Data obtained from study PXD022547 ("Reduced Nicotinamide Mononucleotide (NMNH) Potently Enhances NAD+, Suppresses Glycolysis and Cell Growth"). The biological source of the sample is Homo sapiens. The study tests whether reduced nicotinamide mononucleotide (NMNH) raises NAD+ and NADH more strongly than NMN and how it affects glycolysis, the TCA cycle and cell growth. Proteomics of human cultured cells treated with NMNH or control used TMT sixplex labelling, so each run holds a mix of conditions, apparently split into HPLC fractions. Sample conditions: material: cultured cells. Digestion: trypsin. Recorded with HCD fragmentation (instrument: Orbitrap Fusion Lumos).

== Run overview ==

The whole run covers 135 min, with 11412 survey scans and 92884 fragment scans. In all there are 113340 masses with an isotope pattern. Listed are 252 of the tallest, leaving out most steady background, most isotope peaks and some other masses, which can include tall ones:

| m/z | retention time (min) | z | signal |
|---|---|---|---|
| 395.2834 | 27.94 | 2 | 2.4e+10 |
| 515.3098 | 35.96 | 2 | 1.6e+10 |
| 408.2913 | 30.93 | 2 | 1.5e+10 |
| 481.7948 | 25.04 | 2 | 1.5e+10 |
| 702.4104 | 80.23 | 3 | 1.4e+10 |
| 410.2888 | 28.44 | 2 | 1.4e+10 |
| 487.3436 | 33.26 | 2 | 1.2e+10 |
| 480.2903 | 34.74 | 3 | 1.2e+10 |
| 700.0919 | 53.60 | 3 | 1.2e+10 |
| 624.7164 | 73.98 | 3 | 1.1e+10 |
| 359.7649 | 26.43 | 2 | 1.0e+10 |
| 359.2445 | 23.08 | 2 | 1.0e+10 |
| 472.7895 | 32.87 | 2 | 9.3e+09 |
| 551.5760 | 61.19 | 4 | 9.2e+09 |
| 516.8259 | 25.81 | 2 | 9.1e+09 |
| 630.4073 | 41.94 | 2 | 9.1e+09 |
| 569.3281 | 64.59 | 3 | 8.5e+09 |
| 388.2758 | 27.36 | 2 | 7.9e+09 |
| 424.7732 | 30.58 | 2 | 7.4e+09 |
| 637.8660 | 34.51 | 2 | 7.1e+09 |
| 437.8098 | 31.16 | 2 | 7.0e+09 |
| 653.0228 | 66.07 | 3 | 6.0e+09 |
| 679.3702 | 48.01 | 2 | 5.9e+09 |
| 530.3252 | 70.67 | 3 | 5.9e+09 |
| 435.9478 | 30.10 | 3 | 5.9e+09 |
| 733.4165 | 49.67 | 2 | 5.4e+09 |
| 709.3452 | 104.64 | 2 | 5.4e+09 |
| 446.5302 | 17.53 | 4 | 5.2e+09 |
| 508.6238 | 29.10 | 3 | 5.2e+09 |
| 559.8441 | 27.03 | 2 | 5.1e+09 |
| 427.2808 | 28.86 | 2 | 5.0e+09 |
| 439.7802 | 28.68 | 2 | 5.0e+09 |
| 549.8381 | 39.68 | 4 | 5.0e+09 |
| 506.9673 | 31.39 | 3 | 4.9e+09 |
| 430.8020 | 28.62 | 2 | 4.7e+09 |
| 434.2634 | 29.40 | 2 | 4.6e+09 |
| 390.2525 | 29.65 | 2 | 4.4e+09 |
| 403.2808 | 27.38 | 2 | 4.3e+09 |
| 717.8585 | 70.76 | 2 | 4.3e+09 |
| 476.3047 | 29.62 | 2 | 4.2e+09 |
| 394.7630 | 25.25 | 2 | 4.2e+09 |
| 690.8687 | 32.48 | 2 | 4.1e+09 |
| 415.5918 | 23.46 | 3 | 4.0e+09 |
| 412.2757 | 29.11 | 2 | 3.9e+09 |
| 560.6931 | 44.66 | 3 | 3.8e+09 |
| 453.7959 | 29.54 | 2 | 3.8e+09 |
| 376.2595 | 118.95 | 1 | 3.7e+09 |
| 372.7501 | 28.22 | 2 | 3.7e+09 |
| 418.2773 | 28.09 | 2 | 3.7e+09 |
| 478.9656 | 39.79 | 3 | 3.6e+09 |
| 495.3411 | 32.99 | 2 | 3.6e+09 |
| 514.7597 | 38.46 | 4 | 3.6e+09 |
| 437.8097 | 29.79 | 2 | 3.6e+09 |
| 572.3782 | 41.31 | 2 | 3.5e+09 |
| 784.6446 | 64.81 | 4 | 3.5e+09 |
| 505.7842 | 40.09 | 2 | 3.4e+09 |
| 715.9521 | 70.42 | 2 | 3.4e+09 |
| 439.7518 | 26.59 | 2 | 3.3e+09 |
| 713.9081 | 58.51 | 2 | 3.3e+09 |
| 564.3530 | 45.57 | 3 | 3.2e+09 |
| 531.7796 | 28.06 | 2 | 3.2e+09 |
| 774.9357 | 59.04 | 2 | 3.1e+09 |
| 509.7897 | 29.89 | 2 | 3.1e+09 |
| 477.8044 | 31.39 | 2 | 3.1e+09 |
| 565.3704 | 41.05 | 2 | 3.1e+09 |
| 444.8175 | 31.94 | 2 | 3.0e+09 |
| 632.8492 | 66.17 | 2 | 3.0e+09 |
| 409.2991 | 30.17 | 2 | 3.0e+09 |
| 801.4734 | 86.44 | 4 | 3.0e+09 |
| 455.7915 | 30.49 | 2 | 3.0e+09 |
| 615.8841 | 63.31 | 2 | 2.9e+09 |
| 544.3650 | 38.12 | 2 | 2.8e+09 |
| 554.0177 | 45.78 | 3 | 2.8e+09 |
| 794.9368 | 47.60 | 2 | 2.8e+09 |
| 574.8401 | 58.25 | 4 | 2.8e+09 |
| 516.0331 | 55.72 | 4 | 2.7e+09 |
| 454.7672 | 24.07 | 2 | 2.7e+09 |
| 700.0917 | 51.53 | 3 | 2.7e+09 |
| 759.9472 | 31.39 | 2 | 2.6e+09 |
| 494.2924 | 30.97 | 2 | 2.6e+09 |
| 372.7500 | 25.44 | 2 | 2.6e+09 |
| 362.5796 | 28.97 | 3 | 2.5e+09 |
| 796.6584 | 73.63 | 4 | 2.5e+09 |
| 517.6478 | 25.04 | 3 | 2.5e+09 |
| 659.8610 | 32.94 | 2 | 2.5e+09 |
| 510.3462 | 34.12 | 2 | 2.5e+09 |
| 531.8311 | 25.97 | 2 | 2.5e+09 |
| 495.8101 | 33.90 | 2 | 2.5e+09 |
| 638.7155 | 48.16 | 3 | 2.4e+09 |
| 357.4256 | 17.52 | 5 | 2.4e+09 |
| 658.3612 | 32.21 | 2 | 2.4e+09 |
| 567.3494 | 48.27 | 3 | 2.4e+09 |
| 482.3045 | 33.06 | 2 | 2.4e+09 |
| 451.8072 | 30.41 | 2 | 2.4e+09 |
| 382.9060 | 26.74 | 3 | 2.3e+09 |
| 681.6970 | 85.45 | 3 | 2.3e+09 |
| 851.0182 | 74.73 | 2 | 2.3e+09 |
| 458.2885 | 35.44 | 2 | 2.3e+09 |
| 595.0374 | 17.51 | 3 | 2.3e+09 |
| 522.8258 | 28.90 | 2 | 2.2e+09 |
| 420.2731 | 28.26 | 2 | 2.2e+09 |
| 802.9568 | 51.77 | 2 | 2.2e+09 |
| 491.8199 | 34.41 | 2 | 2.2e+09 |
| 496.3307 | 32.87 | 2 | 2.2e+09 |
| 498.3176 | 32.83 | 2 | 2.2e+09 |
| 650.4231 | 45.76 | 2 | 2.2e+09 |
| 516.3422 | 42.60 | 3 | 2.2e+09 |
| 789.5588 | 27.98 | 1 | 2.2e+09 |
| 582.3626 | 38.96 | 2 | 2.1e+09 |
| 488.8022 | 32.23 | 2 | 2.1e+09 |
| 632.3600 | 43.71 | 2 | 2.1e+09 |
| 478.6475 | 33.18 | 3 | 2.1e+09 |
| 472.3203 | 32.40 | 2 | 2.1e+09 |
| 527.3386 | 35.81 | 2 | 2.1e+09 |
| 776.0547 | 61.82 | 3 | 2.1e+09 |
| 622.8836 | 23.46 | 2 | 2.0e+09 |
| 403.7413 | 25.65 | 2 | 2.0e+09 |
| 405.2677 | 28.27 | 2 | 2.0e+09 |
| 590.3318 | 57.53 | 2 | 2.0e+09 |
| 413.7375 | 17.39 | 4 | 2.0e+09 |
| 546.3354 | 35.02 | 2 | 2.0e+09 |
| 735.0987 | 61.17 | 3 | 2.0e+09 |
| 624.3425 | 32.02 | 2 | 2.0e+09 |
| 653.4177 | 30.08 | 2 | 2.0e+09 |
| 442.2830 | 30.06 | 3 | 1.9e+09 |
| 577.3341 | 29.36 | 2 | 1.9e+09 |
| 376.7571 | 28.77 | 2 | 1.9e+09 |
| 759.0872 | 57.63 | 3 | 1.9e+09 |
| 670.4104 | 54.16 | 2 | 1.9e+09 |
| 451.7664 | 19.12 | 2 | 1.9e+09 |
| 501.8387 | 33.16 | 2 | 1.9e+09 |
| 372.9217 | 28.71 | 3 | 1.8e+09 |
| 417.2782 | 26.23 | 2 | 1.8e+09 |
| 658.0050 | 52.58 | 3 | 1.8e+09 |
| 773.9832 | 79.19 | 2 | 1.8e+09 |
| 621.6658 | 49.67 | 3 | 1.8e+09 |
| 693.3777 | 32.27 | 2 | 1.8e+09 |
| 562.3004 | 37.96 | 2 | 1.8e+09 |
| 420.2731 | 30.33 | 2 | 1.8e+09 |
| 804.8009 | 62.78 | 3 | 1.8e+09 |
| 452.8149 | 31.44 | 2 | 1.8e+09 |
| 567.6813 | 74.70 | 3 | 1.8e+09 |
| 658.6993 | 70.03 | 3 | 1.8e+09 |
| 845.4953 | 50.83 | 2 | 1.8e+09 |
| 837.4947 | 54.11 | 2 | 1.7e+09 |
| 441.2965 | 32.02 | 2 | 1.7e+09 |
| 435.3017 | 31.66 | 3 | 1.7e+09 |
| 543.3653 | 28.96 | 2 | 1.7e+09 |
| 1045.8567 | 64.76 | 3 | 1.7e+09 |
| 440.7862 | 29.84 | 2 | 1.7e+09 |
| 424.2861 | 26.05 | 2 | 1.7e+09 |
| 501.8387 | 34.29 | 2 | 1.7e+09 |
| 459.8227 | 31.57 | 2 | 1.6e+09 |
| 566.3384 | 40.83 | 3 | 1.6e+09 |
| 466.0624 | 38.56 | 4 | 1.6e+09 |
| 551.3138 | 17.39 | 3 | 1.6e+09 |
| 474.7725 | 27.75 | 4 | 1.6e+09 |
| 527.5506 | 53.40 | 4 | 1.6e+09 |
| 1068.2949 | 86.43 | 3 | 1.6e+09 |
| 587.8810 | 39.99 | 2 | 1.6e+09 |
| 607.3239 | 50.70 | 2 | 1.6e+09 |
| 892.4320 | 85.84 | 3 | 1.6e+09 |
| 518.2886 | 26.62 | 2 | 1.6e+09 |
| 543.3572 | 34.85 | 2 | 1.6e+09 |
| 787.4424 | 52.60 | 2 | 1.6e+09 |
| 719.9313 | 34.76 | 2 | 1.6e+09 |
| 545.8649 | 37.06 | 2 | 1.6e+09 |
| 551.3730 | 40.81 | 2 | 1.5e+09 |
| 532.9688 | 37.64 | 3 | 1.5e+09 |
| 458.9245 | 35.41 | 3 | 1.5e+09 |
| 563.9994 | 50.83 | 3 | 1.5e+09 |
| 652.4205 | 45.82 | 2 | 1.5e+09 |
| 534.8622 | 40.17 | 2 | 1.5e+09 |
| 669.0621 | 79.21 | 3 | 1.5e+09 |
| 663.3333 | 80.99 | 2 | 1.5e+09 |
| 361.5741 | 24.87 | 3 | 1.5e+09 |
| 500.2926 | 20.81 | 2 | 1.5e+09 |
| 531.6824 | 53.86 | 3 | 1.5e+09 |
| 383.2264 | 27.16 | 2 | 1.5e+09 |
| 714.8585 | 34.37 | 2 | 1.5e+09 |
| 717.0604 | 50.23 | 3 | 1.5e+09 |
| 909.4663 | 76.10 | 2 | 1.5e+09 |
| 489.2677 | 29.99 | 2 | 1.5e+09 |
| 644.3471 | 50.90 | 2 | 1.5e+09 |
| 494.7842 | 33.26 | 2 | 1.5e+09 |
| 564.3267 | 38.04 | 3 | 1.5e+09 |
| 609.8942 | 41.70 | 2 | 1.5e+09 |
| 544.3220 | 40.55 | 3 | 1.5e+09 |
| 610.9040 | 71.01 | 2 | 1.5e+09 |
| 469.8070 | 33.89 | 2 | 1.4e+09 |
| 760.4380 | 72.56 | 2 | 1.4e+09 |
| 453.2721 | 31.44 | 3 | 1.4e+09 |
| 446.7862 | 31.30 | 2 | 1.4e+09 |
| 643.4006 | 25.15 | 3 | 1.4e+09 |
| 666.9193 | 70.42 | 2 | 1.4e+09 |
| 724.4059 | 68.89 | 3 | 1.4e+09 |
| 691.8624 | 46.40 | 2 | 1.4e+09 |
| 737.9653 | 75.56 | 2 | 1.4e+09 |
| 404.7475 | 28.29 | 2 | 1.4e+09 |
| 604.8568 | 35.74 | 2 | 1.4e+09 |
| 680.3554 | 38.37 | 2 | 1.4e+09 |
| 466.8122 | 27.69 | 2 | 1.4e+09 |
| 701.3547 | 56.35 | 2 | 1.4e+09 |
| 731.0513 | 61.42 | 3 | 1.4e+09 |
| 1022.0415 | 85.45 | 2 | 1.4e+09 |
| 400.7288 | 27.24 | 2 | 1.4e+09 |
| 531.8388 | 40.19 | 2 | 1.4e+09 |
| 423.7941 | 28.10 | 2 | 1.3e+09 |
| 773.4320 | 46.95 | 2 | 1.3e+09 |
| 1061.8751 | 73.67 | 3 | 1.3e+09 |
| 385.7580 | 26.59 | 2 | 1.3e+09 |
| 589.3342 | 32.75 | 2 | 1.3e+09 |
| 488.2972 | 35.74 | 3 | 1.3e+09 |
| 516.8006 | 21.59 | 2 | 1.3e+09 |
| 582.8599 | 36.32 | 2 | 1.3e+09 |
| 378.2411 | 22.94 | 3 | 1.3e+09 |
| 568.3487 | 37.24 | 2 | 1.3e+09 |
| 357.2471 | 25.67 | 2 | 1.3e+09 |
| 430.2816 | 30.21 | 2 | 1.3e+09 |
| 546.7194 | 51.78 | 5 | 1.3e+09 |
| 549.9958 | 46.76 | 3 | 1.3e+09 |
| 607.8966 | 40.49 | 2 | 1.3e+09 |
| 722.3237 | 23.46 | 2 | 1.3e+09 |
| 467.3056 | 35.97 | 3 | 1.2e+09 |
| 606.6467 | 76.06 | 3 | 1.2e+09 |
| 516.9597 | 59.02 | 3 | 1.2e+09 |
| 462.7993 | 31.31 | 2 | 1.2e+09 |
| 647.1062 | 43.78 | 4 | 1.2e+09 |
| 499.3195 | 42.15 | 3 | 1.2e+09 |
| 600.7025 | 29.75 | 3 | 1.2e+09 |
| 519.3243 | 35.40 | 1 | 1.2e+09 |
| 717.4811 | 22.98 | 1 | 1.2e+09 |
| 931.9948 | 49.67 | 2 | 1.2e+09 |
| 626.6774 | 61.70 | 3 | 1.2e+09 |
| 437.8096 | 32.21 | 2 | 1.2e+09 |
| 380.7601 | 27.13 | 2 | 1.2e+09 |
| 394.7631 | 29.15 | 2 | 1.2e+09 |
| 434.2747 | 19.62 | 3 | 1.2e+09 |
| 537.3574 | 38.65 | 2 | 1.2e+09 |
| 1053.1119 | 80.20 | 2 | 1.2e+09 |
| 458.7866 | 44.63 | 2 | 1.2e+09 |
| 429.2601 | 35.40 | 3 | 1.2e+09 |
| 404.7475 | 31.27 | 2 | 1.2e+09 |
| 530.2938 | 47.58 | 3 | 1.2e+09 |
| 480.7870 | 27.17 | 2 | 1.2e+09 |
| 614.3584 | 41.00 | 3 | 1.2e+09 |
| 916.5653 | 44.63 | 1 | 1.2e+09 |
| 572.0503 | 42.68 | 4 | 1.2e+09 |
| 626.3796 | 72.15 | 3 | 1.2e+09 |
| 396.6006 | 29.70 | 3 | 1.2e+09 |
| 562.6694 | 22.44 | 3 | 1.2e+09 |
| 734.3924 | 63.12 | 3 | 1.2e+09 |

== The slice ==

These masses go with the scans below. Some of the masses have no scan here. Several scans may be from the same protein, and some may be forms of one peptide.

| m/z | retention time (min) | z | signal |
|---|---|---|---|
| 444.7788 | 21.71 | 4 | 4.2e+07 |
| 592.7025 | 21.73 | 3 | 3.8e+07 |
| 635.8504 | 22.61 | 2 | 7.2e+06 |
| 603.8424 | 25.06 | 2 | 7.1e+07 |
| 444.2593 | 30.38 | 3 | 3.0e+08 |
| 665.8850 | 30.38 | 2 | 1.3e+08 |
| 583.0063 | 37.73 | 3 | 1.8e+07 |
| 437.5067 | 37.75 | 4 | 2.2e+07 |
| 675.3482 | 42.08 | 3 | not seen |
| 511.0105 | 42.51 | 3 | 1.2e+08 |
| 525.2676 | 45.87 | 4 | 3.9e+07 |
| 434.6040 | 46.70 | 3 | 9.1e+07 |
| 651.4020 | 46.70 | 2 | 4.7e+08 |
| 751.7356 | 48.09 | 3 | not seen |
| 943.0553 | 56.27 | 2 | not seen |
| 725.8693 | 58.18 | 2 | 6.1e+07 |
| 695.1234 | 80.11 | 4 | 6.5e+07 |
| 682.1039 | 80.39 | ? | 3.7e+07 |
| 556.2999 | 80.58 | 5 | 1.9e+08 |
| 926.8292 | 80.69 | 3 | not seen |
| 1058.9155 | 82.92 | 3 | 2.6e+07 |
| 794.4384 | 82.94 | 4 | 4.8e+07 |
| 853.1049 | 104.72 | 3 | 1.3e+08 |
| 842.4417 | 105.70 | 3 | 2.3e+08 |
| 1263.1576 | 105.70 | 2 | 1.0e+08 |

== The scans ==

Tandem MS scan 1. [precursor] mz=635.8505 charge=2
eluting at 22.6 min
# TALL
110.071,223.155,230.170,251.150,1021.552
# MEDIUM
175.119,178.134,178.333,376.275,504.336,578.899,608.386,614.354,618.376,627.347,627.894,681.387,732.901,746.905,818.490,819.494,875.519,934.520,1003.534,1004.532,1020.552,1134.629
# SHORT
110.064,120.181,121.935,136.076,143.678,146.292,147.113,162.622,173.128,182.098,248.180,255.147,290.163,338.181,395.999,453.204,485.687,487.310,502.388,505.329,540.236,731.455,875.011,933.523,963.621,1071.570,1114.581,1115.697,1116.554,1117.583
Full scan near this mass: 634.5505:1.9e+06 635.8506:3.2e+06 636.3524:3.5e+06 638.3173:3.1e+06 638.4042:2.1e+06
Interpreted peaks: y1 (376.275), y2 (504.336), y3 (618.376), y4 (731.455), y5 (818.490), y6 (933.523), y7 (1020.552), b2 (251.150), b3 (338.181), b4 (453.204), b5 (540.236), y2-NH3 (487.310), y7-NH3 (1003.534), a2 (223.155), imm(H) (110.071), tag ion (230.170), y7-NH3 isotope (1004.532)
Call: HLSDSINQK[TMT6plex] [high, 99%]
Source protein: Mitochondrial inner membrane m-AAA protease component AFG3L2 (AFG3L2, Q9Y4W6)

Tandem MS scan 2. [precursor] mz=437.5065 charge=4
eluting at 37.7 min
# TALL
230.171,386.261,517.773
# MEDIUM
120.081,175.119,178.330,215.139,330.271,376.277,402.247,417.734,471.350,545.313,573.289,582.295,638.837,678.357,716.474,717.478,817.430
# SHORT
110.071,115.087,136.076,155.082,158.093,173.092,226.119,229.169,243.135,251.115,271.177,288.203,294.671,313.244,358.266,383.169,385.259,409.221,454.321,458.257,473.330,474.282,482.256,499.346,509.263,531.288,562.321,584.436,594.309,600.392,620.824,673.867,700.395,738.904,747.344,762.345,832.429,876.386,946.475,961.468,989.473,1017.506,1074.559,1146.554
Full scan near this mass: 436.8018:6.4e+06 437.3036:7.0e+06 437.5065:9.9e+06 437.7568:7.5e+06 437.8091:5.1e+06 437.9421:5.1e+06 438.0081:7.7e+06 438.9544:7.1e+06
Interpreted peaks: y1 (175.119), y2 (288.203), y3 (402.247), y4 (531.288), y5 (678.357), y6++ (417.734), y7++ (482.256), y8++ (517.773), y9++ (582.295), y10++ (638.837), y11+++ (545.313), b2 (471.350), b3 (584.436), y1-NH3 (158.093), y2-NH3 (271.177), y6-NH3 (817.430), y6-NH3++ (409.221), y7-NH3 (946.475), y8-NH3 (1017.506), y8-NH3++ (509.263), y9-NH3 (1146.554), y9-H2O++ (573.289), b2-NH3 (454.321), internal-LE-CO (215.139), internal-LE (243.135), internal-K[TMT6plex]LE (600.392), imm(F) (120.081), tag ion (230.171)
Call: IK[TMT6plex]LEAERFENLR [high, 99%]
Source protein: Serine--tRNA ligase, cytoplasmic (SARS1, P49591)

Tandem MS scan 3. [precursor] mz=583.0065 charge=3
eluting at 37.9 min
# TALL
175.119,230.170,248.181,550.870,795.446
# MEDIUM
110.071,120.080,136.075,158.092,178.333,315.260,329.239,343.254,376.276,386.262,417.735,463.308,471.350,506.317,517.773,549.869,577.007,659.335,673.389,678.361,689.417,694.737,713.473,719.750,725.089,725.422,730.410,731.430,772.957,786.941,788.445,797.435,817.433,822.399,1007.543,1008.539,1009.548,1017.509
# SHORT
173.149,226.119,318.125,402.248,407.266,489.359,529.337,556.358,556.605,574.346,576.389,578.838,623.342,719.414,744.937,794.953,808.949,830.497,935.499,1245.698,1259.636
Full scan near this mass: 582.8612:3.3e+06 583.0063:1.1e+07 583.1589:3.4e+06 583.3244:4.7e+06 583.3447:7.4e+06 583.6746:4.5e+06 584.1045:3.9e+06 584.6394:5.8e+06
Same neutral mass as scan 2, in a different charge state and at about the same time. Recurring here: scan 2's b2, y1, y3, y5, y6++ and y8++.
Interpreted peaks: y1 (175.119), y3 (402.248), y5 (678.361), y6++ (417.735), y8++ (517.773), b2 (471.350), b4 (713.473), b9++ (673.389), b10++ (730.410), b11++ (786.941), y1-NH3 (158.092), y6-NH3 (817.433), y8-NH3 (1017.509), y10-NH3 (1259.636), y11-NH3++ (808.949), precursor-H2O+++ (577.007), imm(F) (120.080), tag ion (230.170)
Call: IK[TMT6plex]LEAERFENLR [high, 99%]
Source protein: Serine--tRNA ligase, cytoplasmic (SARS1, P49591)

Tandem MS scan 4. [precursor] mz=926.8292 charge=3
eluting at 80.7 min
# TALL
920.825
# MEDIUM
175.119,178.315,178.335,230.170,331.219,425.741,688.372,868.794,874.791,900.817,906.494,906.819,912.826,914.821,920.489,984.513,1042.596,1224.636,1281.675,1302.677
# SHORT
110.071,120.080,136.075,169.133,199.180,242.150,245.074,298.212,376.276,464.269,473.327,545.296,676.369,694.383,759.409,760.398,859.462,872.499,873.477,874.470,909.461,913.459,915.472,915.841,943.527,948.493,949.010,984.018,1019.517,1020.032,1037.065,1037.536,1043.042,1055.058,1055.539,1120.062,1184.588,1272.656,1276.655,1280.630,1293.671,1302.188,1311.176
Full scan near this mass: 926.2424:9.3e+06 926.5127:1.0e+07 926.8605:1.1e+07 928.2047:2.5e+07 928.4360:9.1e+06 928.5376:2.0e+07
Interpreted peaks: y1 (175.119), y5 (694.383), y6++ (425.741), b1 (331.219), b4 (688.372), b5 (759.409), b6 (872.499), b7 (943.527), b8 (1042.596), b22++ (1302.188), y5-H2O (676.369), y8-NH3 (1019.517), y9-H2O++ (545.296), y16-NH3++ (909.461), b22-NH3++ (1293.671), precursor-H2O+++ (920.489), precursor-NH3+++ (920.825), imm(H) (110.071), tag ion (230.170)
Call: [TMT6plex]-TIEDAIAVLSVAEEAADRHPERR at M+1 [fairly high, 90%]
Source protein: Coiled-coil domain-containing protein 124 (CCDC124, Q96CT7)

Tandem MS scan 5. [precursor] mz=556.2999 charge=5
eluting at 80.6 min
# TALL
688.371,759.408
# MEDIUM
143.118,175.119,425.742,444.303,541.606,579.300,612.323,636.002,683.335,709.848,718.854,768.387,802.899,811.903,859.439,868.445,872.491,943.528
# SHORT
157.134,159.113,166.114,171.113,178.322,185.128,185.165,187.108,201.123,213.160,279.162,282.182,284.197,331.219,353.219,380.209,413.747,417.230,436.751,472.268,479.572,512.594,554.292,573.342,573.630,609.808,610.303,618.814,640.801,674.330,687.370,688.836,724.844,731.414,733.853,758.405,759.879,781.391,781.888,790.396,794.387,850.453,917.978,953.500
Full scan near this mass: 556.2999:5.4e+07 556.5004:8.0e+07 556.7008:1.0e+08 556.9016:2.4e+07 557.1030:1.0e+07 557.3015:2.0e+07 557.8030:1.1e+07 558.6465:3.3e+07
Interpreted peaks: y1 (175.119), y2++ (166.114), y4++ (279.162), y6++ (425.742), y9++ (554.292), y10++ (618.814), y11++ (683.335), y12++ (718.854), y12+++ (479.572), y13++ (768.387), y13+++ (512.594), y14++ (811.903), y14+++ (541.606), y15++ (868.445), y15+++ (579.300), y16++ (917.978), y16+++ (612.323), y17++ (953.500), y17+++ (636.002), b1 (331.219), b2 (444.303), b3 (573.342), b4 (688.371), b5 (759.408), b6 (872.491), b7 (943.528), y6-NH3++ (417.230), y10-H2O++ (609.808), y10-NH3++ (610.303), y11-H2O++ (674.330), y12-H2O++ (709.848), y13-NH3++ (759.879), y14-H2O++ (802.899), y15-H2O++ (859.439), a5 (731.414), internal-AV-CO (143.118), internal-AI-CO (157.134), internal-SV-CO (159.113), internal-AV (171.113), internal-AI (185.128), internal-VL-CO (185.165), internal-SV (187.108), internal-LS (201.123), internal-VL (213.160), internal-IAV (284.197)
Call: [TMT6plex]-TIEDAIAVLSVAEEAADRHPERR [high, 99%]
Source protein: Coiled-coil domain-containing protein 124 (CCDC124, Q96CT7)

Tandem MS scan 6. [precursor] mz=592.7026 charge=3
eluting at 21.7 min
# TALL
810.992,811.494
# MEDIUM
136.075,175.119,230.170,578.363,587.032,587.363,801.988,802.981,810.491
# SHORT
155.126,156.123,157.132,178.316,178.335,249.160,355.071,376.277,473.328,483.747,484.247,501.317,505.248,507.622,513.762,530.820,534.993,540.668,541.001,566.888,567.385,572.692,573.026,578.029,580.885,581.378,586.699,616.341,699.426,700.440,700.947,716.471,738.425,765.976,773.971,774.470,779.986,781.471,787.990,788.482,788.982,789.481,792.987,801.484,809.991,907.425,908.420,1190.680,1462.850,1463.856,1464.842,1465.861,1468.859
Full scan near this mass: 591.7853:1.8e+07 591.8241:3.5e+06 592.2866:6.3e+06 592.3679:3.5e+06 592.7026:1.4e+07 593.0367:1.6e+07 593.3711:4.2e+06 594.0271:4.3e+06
Interpreted peaks: y1 (175.119), y6 (616.341), y8++ (530.820), b2 (716.471), b4++ (580.885), b7++ (700.440), b9-NH3++ (792.987), precursor-H2O+++ (586.699), precursor-NH3+++ (587.032), tag ion (230.170), b7++ isotope (700.947)
Call: [TMT6plex]-K[TMT6plex]ESK[TMT6plex]PAATTR [fairly high, 90%]
Source protein: Mitochondrial inner membrane m-AAA protease component AFG3L2 (AFG3L2, Q9Y4W6)

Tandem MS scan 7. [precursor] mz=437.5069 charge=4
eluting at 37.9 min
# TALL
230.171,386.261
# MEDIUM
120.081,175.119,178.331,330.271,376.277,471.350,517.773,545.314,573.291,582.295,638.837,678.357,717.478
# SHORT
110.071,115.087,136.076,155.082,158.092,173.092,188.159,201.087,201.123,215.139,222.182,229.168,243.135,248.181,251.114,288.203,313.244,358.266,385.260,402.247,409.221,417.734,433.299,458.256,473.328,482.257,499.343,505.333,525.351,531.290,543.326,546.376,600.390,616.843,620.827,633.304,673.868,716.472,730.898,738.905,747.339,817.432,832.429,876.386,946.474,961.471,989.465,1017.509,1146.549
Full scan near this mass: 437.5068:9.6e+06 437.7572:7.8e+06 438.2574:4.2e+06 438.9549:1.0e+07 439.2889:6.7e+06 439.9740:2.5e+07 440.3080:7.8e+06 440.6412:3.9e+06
Same neutral mass as scan 3, in a different charge state and at about the same time. The peaks in common include scan 3's b2, y1, y3, y5, y6++ and y8++.
Interpreted peaks: y1 (175.119), y2 (288.203), y3 (402.247), y4 (531.290), y5 (678.357), y6++ (417.734), y7++ (482.257), y8++ (517.773), y9++ (582.295), y10++ (638.837), y11+++ (545.314), b2 (471.350), y1-NH3 (158.092), y6-NH3 (817.432), y6-NH3++ (409.221), y7-NH3 (946.474), y8-NH3 (1017.509), y9-NH3 (1146.549), y9-H2O++ (573.291), internal-EA-CO (173.092), internal-EA (201.087), internal-LE-CO (215.139), internal-LE (243.135), internal-K[TMT6plex]LE (600.390), imm(F) (120.081), tag ion (230.171)
Call: IK[TMT6plex]LEAERFENLR [high, 99%]
Source protein: Serine--tRNA ligase, cytoplasmic (SARS1, P49591)

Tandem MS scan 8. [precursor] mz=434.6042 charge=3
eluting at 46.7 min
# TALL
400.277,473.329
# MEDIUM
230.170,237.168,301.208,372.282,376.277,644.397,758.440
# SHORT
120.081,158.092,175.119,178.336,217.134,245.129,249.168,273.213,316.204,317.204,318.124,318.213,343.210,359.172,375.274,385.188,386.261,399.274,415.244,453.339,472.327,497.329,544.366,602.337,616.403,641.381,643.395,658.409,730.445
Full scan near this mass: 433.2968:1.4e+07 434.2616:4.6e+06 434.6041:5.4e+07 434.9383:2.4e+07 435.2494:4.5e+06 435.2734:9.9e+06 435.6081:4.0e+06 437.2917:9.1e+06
Interpreted peaks: y1 (376.277), y2 (473.329), y2++ (237.168), y3 (544.366), y4 (658.409), b1 (301.208), b2 (400.277), b3 (497.329), b4 (644.397), b5 (758.440), y4-NH3 (641.381), a1 (273.213), a2 (372.282), a4 (616.403), a5 (730.445), internal-PF-CO (217.134), internal-PF (245.129), internal-PFN (359.172), imm(F) (120.081), tag ion (230.170)
Call: [TMT6plex]-AVPFNAPK[TMT6plex] [high, 99%]
Source protein: Coiled-coil domain-containing protein 124 (CCDC124, Q96CT7)

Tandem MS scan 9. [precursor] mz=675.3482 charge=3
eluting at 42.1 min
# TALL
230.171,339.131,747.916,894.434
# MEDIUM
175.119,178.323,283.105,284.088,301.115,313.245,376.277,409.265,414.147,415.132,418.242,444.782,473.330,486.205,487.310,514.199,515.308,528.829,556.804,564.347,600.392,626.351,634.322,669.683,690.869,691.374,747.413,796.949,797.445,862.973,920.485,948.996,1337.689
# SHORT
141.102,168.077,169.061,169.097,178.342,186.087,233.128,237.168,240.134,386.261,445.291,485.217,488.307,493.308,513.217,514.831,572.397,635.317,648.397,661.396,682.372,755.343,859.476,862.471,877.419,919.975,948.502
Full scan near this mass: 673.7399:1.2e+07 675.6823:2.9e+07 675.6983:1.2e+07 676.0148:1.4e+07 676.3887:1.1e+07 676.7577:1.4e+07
Interpreted peaks: y1 (175.119), y4 (418.242), y6 (634.322), y8 (894.434), y9++ (626.351), y10++ (690.869), y11++ (747.413), y12++ (796.949), y13++ (862.471), y14++ (919.975), y15++ (948.502), b2 (186.087), b3 (301.115), y8-NH3 (877.419), b2-H2O (168.077), b2-NH3 (169.061), b3-H2O (283.105), b3-NH3 (284.088), b4-H2O (414.147), b4-NH3 (415.132), b5-H2O (513.217), b5-NH3 (514.199), b7-H2O (755.343), b8-H2O++ (556.804), precursor-NH3+++ (669.683), internal-LEK[TMT6plex] (600.392), tag ion (230.171), y12++ isotope (797.445), y14++ isotope (920.485), y15++ isotope (948.996)
Call: QGDMVLEK[TMT6plex]PYSEATAR [high, 99%]
Source protein: Mitochondrial inner membrane m-AAA protease component AFG3L2 (AFG3L2, Q9Y4W6)

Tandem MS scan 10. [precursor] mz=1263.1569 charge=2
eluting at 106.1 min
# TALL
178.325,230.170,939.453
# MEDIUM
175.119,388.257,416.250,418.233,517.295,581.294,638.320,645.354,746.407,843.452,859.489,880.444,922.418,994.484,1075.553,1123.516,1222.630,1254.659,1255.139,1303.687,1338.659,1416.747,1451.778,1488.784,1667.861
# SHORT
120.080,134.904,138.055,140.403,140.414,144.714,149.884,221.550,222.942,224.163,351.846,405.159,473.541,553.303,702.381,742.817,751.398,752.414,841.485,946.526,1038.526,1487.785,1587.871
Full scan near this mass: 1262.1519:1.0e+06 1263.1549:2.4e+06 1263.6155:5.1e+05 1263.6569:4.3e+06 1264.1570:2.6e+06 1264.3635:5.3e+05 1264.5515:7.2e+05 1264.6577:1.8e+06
Interpreted peaks: y1 (175.119), y7 (939.453), y8 (1038.526), y10 (1222.630), b1 (416.250), b2 (517.295), b3 (645.354), b4 (746.407), b5 (859.489), b6 (946.526), b7 (1075.553), b9 (1303.687), b10 (1416.747), b11 (1487.785), y7-NH3 (922.418), b5-H2O (841.485), a1 (388.257), precursor-NH3++ (1254.659), internal-PFC[Carbamidomethyl] (405.159), imm(F) (120.080), tag ion (230.170)
Call: [TMT6plex]-WTQTLSELDLAVPFC[Carbamidomethyl]VNFR [high, 99%]
Source protein: Nuclear migration protein nudC (NUDC, Q9Y266)
Likely co-fragmented peptide: [TMT6plex]-GMYGIENEVFLSLPC[Carbamidomethyl]ILNAR/2 at m/z 1263.16, with b2 (418.233), b3 (581.294), b4 (638.320), b5 (751.398), y7 (843.452), b6 (880.444), b7 (994.484)

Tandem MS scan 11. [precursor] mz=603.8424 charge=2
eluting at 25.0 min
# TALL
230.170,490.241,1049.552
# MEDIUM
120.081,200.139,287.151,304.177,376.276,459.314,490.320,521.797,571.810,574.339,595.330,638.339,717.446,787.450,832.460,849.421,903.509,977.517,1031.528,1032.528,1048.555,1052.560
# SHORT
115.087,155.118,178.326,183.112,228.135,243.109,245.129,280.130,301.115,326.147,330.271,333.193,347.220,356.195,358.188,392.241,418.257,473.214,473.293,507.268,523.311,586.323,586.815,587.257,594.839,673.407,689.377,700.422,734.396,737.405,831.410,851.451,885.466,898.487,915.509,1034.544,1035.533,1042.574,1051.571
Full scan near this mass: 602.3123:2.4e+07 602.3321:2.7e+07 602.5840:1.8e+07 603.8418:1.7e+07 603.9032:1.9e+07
Interpreted peaks: y1 (376.276), y2 (490.320), y4 (717.446), y6 (903.509), b2 (304.177), b4 (490.241), b7 (831.410), y2-NH3 (473.293), y4-NH3 (700.422), y7-NH3++ (521.797), b2-NH3 (287.151), b3-NH3 (358.188), b4-NH3 (473.214), b5-NH3 (587.257), a3 (347.220), precursor-H2O++ (594.839), precursor-NH3++ (595.330), internal-ADN (301.115), imm(F) (120.081), tag ion (230.170)
Call: FRADNLNK[TMT6plex] [high, 98%]
Source protein: Serine--tRNA ligase, cytoplasmic (SARS1, P49591)

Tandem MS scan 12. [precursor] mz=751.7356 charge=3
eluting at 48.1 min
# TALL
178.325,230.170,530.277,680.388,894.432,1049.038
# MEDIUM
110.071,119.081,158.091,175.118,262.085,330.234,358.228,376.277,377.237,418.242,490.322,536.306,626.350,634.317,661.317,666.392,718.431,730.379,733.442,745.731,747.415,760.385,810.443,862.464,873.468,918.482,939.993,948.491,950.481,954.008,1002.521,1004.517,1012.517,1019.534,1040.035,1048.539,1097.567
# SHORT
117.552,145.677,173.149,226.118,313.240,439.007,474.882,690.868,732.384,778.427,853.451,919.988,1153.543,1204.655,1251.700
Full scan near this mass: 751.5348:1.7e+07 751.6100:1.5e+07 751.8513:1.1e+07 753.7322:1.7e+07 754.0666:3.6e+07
Against scan 9, the neutral mass is about 229.16 Da heavier. Shared peaks include scan 9's y6, y8, y9++, y10++, y11++, y13++, y14++ and y15++. Moved by the same mass: scan 9's b3 to 530.277.
Interpreted peaks: y1 (175.118), y4 (418.242), y6 (634.317), y8 (894.432), y9 (1251.700), y9++ (626.350), y10++ (690.868), y11++ (747.415), y13++ (862.464), y14++ (919.988), y15++ (948.491), b1 (358.228), b3 (530.277), b4 (661.317), b5 (760.385), b6 (873.468), b7 (1002.521), b8++ (680.388), b10++ (810.443), b12++ (918.482), b13++ (954.008), b14++ (1004.517), b15++ (1040.035), y1-NH3 (158.091), y13-H2O++ (853.451), y15-NH3++ (939.993), a1 (330.234), precursor-H2O+++ (745.731), tag ion (230.170)
Call: [TMT6plex]-QGDMVLEK[TMT6plex]PYSEATAR [high, 99%]
Source protein: Mitochondrial inner membrane m-AAA protease component AFG3L2 (AFG3L2, Q9Y4W6)

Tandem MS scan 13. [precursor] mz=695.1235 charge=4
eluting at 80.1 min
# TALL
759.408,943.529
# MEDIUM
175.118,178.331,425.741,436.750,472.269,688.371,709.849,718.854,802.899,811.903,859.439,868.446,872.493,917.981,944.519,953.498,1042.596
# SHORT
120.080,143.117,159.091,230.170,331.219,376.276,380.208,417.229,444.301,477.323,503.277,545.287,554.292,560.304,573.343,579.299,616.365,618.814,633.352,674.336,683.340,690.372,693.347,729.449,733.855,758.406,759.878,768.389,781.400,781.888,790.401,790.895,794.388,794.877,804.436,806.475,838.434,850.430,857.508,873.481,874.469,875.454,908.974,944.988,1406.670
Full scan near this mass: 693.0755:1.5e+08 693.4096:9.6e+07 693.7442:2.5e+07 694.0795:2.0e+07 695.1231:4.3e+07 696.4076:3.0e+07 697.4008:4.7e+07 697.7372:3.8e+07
The same neutral mass as scan 5, in a different charge state. The peaks in common include scan 5's y11++, y12++, y13++, y14++, y15++, y15+++, y16++ and y17++.
Interpreted peaks: y1 (175.118), y6++ (425.741), y9++ (554.292), y10++ (618.814), y11++ (683.340), y12++ (718.854), y13++ (768.389), y14++ (811.903), y15++ (868.446), y15+++ (579.299), y16++ (917.981), y17++ (953.498), b1 (331.219), b2 (444.301), b3 (573.343), b4 (688.371), b5 (759.408), b6 (872.493), b7 (943.529), b8 (1042.596), y6-NH3++ (417.229), y9-H2O++ (545.287), y12-H2O++ (709.849), y13-NH3++ (759.878), y14-H2O++ (802.899), y15-H2O++ (859.439), y16-H2O++ (908.974), y17-NH3++ (944.988), tag ion (230.170)
Call: [TMT6plex]-TIEDAIAVLSVAEEAADRHPERR [high, 99%]
Source protein: Coiled-coil domain-containing protein 124 (CCDC124, Q96CT7)

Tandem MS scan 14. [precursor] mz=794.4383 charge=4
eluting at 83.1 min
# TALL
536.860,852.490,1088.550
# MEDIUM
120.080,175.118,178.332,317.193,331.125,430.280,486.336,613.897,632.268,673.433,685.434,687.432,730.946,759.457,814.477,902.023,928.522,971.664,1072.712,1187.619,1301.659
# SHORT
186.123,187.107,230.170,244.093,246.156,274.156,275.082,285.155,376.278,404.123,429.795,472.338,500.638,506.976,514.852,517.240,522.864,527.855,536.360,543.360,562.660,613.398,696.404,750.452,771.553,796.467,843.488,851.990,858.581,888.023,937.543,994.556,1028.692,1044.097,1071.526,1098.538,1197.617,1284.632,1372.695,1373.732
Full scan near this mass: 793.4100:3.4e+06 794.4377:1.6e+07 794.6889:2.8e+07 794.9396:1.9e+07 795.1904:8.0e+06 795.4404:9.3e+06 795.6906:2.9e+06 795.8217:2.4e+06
Interpreted peaks: y1 (175.118), y2 (246.156), y3 (317.193), y4 (430.280), y5 (543.360), y7 (685.434), y8 (814.477), y9 (928.522), y10 (1088.550), y11 (1187.619), y12 (1301.659), y13 (1372.695), b3 (771.553), b4 (858.581), b4++ (429.795), b5 (971.664), b5++ (486.336), b6 (1072.712), b6++ (536.860), b8++ (613.897), b9++ (687.432), b10++ (730.946), b11++ (759.457), b13++ (852.490), b14++ (902.023), b15++ (937.543), b16++ (994.556), b17++ (1044.097), y8-H2O (796.467), y10-NH3 (1071.526), y12-NH3 (1284.632), b6-H2O++ (527.855), b11-H2O++ (750.452), b13-H2O++ (843.488), internal-NE (244.093), internal-C[Carbamidomethyl]N (275.082), internal-VAN (285.155), internal-SGAD (331.125), internal-C[Carbamidomethyl]NE (404.123), internal-PGFSGA (517.240), imm(F) (120.080), tag ion (230.170)
Call: [TMT6plex]-K[TMT6plex]LASLTPGFSGADVANVC[Carbamidomethyl]NEAALIAAR [high, 99%]
Source protein: Mitochondrial inner membrane m-AAA protease component AFG3L2 (AFG3L2, Q9Y4W6)

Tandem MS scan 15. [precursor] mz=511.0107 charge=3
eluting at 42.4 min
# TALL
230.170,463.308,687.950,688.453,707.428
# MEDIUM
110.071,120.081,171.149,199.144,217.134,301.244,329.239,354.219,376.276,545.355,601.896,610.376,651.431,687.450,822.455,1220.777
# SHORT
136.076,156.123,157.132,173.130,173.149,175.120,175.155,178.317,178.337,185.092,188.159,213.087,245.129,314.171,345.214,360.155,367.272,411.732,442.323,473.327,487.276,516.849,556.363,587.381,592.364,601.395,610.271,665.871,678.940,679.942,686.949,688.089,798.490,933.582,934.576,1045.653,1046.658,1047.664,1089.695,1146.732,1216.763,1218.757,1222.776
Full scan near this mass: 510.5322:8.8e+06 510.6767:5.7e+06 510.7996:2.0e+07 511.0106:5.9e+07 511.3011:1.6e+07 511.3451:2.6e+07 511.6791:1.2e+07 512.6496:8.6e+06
Interpreted peaks: y1 (376.276), y2++ (367.272), y5++ (516.849), y6 (1089.695), y6++ (545.355), y7++ (601.896), b1 (329.239), b2 (442.323), b4 (556.363), b6 (798.490), b5-H2O (651.431), a1 (301.244), tag ion (230.170)
Call: [TMT6plex]-VIGGLEK[TMT6plex]K[TMT6plex] [high, 99%]
Source protein: Mitochondrial inner membrane m-AAA protease component AFG3L2 (AFG3L2, Q9Y4W6)

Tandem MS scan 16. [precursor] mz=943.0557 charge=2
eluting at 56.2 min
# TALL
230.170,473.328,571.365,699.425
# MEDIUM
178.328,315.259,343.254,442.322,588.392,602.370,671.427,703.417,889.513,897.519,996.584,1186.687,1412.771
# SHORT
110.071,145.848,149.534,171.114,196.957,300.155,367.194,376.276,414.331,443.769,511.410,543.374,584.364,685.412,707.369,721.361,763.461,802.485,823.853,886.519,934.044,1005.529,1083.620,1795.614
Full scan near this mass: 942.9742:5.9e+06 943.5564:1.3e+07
Interpreted peaks: y1 (376.276), y2 (473.328), y3 (602.370), y4 (703.417), y5 (802.485), y6 (889.513), y9 (1186.687), b1 (343.254), b2 (442.322), b3 (571.365), b4 (699.425), b6 (897.519), b7 (996.584), b8 (1083.620), b11 (1412.771), y3-H2O (584.364), y4-H2O (685.412), a1 (315.259), a2 (414.331), a3 (543.374), a4 (671.427), precursor-H2O++ (934.044), tag ion (230.170)
Call: [TMT6plex]-IVEQPTVSVTEPK[TMT6plex] [high, 99%]
Source protein: DNA polymerase delta subunit 3 (POLD3, Q15054)

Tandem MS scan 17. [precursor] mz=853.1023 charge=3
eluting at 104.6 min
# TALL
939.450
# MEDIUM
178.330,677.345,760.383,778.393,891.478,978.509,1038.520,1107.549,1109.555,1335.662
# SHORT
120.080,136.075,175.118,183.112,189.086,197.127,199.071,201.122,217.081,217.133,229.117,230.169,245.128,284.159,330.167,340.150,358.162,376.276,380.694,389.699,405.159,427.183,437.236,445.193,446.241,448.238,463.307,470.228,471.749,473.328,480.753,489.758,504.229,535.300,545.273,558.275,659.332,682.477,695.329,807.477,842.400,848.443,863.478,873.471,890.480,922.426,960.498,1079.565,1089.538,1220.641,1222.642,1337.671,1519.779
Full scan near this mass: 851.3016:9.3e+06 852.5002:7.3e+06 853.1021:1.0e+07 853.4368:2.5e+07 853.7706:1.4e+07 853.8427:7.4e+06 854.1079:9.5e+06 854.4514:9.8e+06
Against scan 10, the neutral mass is about 31.99 Da heavier. Recurring here: that scan's y1, y7, y8 and y10. Shifted by that mass: scan 10's b1 to 448.238, b3 to 677.345, b4 to 778.393, b5 to 891.478, b6 to 978.509.
Interpreted peaks: y1 (175.118), y4 (535.300), y5 (695.329), y6 (842.400), y7 (939.450), y7++ (470.228), y8 (1038.520), y9 (1109.555), y10 (1222.642), y11 (1337.671), b1 (448.238), b3 (677.345), b4 (778.393), b5 (891.478), b6 (978.509), b7 (1107.549), b8 (1220.641), b9 (1335.662), b11 (1519.779), y7-NH3 (922.426), b3-H2O (659.332), b4-H2O (760.383), b5-H2O (873.471), b6-H2O (960.498), b7-H2O (1089.538), a5 (863.478), internal-LS-H2O (183.112), internal-SE-CO (189.086), internal-VP (197.127), internal-SE-H2O (199.071), internal-LS (201.122), internal-SE (217.081), internal-PF-CO (217.133), internal-LD (229.117), internal-PF (245.128), internal-LSE (330.167), internal-ELD-H2O (340.150), internal-ELD (358.162), internal-PFC[Carbamidomethyl] (405.159), internal-SELD (445.193), internal-VPFC[Carbamidomethyl] (504.229), imm(F) (120.080), tag ion (230.169)
Call: [TMT6plex]-W[Dioxidation]TQTLSELDLAVPFC[Carbamidomethyl]VNFR [fairly high, 90%]
Source protein: Nuclear migration protein nudC (NUDC, Q9Y266)

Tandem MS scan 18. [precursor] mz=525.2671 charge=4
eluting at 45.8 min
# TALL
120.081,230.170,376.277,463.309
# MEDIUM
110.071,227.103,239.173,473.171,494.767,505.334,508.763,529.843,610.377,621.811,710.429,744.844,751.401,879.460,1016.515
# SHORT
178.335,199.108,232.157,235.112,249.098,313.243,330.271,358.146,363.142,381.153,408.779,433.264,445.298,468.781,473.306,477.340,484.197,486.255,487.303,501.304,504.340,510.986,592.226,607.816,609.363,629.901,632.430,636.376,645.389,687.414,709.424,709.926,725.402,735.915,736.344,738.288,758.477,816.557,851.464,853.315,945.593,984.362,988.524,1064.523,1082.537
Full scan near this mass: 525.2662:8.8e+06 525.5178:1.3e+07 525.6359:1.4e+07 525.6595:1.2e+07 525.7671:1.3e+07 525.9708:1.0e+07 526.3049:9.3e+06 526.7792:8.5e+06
Interpreted peaks: y1 (376.277), y2 (463.309), y2++ (232.157), y3 (610.377), y4 (725.402), y7 (1082.537), b2 (505.334), b3 (636.376), b4 (751.401), b5 (879.460), b6 (1016.515), b6++ (508.763), b8++ (621.811), b10++ (744.844), y2-H2O (445.298), y7-H2O (1064.523), a1 (330.271), a2 (477.340), a5 (851.464), a6 (988.524), internal-PE-CO (199.108), internal-PE (227.103), internal-PEM (358.146), internal-DQH (381.153), internal-PEMD (473.171), imm(H) (110.071), imm(F) (120.081), tag ion (230.170)
Call: K[TMT6plex]FMDQHPEMDFSK[TMT6plex] [fairly high, 95%]
Source protein: Nuclear migration protein nudC (NUDC, Q9Y266)

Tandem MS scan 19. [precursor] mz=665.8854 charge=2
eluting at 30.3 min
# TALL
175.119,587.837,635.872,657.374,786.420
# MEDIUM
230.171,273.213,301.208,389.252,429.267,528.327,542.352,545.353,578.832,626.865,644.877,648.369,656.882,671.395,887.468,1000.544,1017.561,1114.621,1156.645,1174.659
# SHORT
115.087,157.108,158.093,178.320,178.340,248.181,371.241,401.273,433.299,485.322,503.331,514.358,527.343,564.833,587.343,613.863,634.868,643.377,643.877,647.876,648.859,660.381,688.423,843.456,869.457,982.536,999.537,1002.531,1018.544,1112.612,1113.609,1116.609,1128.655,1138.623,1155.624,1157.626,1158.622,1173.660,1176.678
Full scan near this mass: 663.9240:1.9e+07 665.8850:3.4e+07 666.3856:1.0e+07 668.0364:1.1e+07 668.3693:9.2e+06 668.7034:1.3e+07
Interpreted peaks: y1 (175.119), y4 (545.353), y5 (660.381), b1 (301.208), b2 (429.267), b3 (542.352), b4 (671.395), b5 (786.420), b6 (887.468), b8++ (578.832), y1-H2O (157.108), y1-NH3 (158.093), y4-H2O (527.343), y4-NH3 (528.327), b6-H2O (869.457), b7-H2O (982.536), a1 (273.213), a2 (401.273), a3 (514.358), precursor-H2O++ (656.882), precursor-NH3++ (657.374), internal-TLR (371.241), tag ion (230.171)
Call: [TMT6plex]-AQIEDTLRR [high, 99%]
Source protein: Coiled-coil domain-containing protein 124 (CCDC124, Q96CT7)

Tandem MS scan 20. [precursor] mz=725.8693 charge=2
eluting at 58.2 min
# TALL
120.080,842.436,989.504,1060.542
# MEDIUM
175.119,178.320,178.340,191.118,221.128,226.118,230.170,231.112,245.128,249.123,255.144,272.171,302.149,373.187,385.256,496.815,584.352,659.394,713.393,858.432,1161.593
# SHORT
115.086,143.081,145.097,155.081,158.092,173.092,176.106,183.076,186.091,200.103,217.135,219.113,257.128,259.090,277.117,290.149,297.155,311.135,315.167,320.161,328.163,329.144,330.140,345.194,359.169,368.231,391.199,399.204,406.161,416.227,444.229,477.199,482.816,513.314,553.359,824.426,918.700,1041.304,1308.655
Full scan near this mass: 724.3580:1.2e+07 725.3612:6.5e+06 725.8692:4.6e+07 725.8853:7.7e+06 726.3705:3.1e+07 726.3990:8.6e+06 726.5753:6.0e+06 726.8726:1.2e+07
Interpreted peaks: none
Call: not identified

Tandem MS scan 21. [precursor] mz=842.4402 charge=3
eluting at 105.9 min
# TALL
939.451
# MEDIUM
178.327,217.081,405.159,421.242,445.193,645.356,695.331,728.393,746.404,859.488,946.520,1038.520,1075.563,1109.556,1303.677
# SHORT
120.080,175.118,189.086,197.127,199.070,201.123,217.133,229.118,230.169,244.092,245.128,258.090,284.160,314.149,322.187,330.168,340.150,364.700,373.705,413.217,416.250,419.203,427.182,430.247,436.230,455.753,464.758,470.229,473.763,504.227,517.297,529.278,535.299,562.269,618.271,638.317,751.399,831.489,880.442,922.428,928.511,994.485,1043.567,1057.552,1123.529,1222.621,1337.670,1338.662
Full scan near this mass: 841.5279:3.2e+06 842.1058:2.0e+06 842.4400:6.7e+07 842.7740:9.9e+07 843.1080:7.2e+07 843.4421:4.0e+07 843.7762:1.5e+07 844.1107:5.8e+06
The same neutral mass as scan 10, in a different charge state and at about the same time. Shared peaks include that scan's b4, b5, b6, b7, b9, y1, y7 and y8.
Interpreted peaks: y1 (175.118), y2 (322.187), y3 (436.230), y4 (535.299), y5 (695.331), y7 (939.451), y7++ (470.229), y8 (1038.520), y9 (1109.556), y11 (1337.670), b1 (416.250), b2 (517.297), b3 (645.356), b4 (746.404), b5 (859.488), b6 (946.520), b7 (1075.563), b9 (1303.677), y3-NH3 (419.203), y7-NH3 (922.428), b4-H2O (728.393), b6-H2O (928.511), b7-H2O (1057.552), a5 (831.489), internal-SE-CO (189.086), internal-VP (197.127), internal-SE-H2O (199.070), internal-LS (201.123), internal-SE (217.081), internal-PF-CO (217.133), internal-LD (229.118), internal-PF (245.128), internal-LSE (330.168), internal-PFC[Carbamidomethyl] (405.159), internal-SELD (445.193), internal-VPFC[Carbamidomethyl] (504.227), internal-PFC[Carbamidomethyl]VN (618.271), imm(F) (120.080), tag ion (230.169), y11 isotope (1338.662)
Call: [TMT6plex]-WTQTLSELDLAVPFC[Carbamidomethyl]VNFR [high, 99%]
Source protein: Nuclear migration protein nudC (NUDC, Q9Y266)
Likely co-fragmented peptide: [TMT6plex]-GMYGIENEVFLSLPC[Carbamidomethyl]ILNAR/3 at m/z 842.44, with b4 (638.317), b5 (751.399), b6 (880.442), b7 (994.485), y9 (1043.567), b8 (1123.529)

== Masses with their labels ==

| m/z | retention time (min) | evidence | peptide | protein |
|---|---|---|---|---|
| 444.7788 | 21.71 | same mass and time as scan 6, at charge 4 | [TMT6plex]-K[TMT6plex]ESK[TMT6plex]PAATTR | AFG3L2 |
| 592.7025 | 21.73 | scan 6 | [TMT6plex]-K[TMT6plex]ESK[TMT6plex]PAATTR | AFG3L2 |
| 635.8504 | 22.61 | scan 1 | HLSDSINQK[TMT6plex] | AFG3L2 |
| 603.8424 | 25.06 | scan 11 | FRADNLNK[TMT6plex] | SARS1 |
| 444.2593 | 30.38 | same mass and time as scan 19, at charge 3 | [TMT6plex]-AQIEDTLRR | CCDC124 |
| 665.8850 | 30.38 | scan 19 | [TMT6plex]-AQIEDTLRR | CCDC124 |
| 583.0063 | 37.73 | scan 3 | IK[TMT6plex]LEAERFENLR | SARS1 |
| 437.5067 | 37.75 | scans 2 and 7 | IK[TMT6plex]LEAERFENLR | SARS1 |
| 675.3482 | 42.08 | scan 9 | QGDMVLEK[TMT6plex]PYSEATAR | AFG3L2 |
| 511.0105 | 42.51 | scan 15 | [TMT6plex]-VIGGLEK[TMT6plex]K[TMT6plex] | AFG3L2 |
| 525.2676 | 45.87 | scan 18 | K[TMT6plex]FMDQHPEMDFSK[TMT6plex] | NUDC |
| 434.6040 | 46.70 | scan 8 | [TMT6plex]-AVPFNAPK[TMT6plex] | CCDC124 |
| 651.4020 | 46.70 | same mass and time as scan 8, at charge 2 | [TMT6plex]-AVPFNAPK[TMT6plex] | CCDC124 |
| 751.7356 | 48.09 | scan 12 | [TMT6plex]-QGDMVLEK[TMT6plex]PYSEATAR | AFG3L2 |
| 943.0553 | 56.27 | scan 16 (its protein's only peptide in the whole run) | [TMT6plex]-IVEQPTVSVTEPK[TMT6plex] | POLD3 (rests on one peptide) |
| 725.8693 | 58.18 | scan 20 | unassigned | - |
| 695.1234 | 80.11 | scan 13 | [TMT6plex]-TIEDAIAVLSVAEEAADRHPERR | CCDC124 |
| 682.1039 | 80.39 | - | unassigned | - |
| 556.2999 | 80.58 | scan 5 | [TMT6plex]-TIEDAIAVLSVAEEAADRHPERR | CCDC124 |
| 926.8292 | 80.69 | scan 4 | [TMT6plex]-TIEDAIAVLSVAEEAADRHPERR at M+1 | CCDC124 |
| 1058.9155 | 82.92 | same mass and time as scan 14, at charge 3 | [TMT6plex]-K[TMT6plex]LASLTPGFSGADVANVC[Carbamidomethyl]NEAALIAAR | AFG3L2 |
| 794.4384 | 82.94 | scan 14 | [TMT6plex]-K[TMT6plex]LASLTPGFSGADVANVC[Carbamidomethyl]NEAALIAAR | AFG3L2 |
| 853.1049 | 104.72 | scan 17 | [TMT6plex]-W[Dioxidation]TQTLSELDLAVPFC[Carbamidomethyl]VNFR | NUDC |
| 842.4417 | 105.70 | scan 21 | [TMT6plex]-WTQTLSELDLAVPFC[Carbamidomethyl]VNFR | NUDC |
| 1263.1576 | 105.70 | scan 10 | [TMT6plex]-WTQTLSELDLAVPFC[Carbamidomethyl]VNFR | NUDC |

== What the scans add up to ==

- Scans 1, 6, 9, 12, 14 and 15: 5 peptides of Mitochondrial inner membrane m-AAA protease component AFG3L2 (AFG3L2, Q9Y4W6). These scans cover residues 97-106, 508-543, 552-559 and 680-695 of its 797 residues.
- Scans 2, 3, 7 and 11: 2 peptides of Serine--tRNA ligase, cytoplasmic (SARS1, P49591). These scans cover residues 48-55 and 122-133 of its 514 residues.
- Scans 4, 5, 8, 13 and 19: 3 peptides of Coiled-coil domain-containing protein 124 (CCDC124, Q96CT7). These scans cover residues 98-106, 146-168 and 216-223 of its 223 residues.
- Scans 10, 17, 18 and 21: 2 peptides of Nuclear migration protein nudC (NUDC, Q9Y266). These scans cover residues 174-192 and 315-327 of its 331 residues.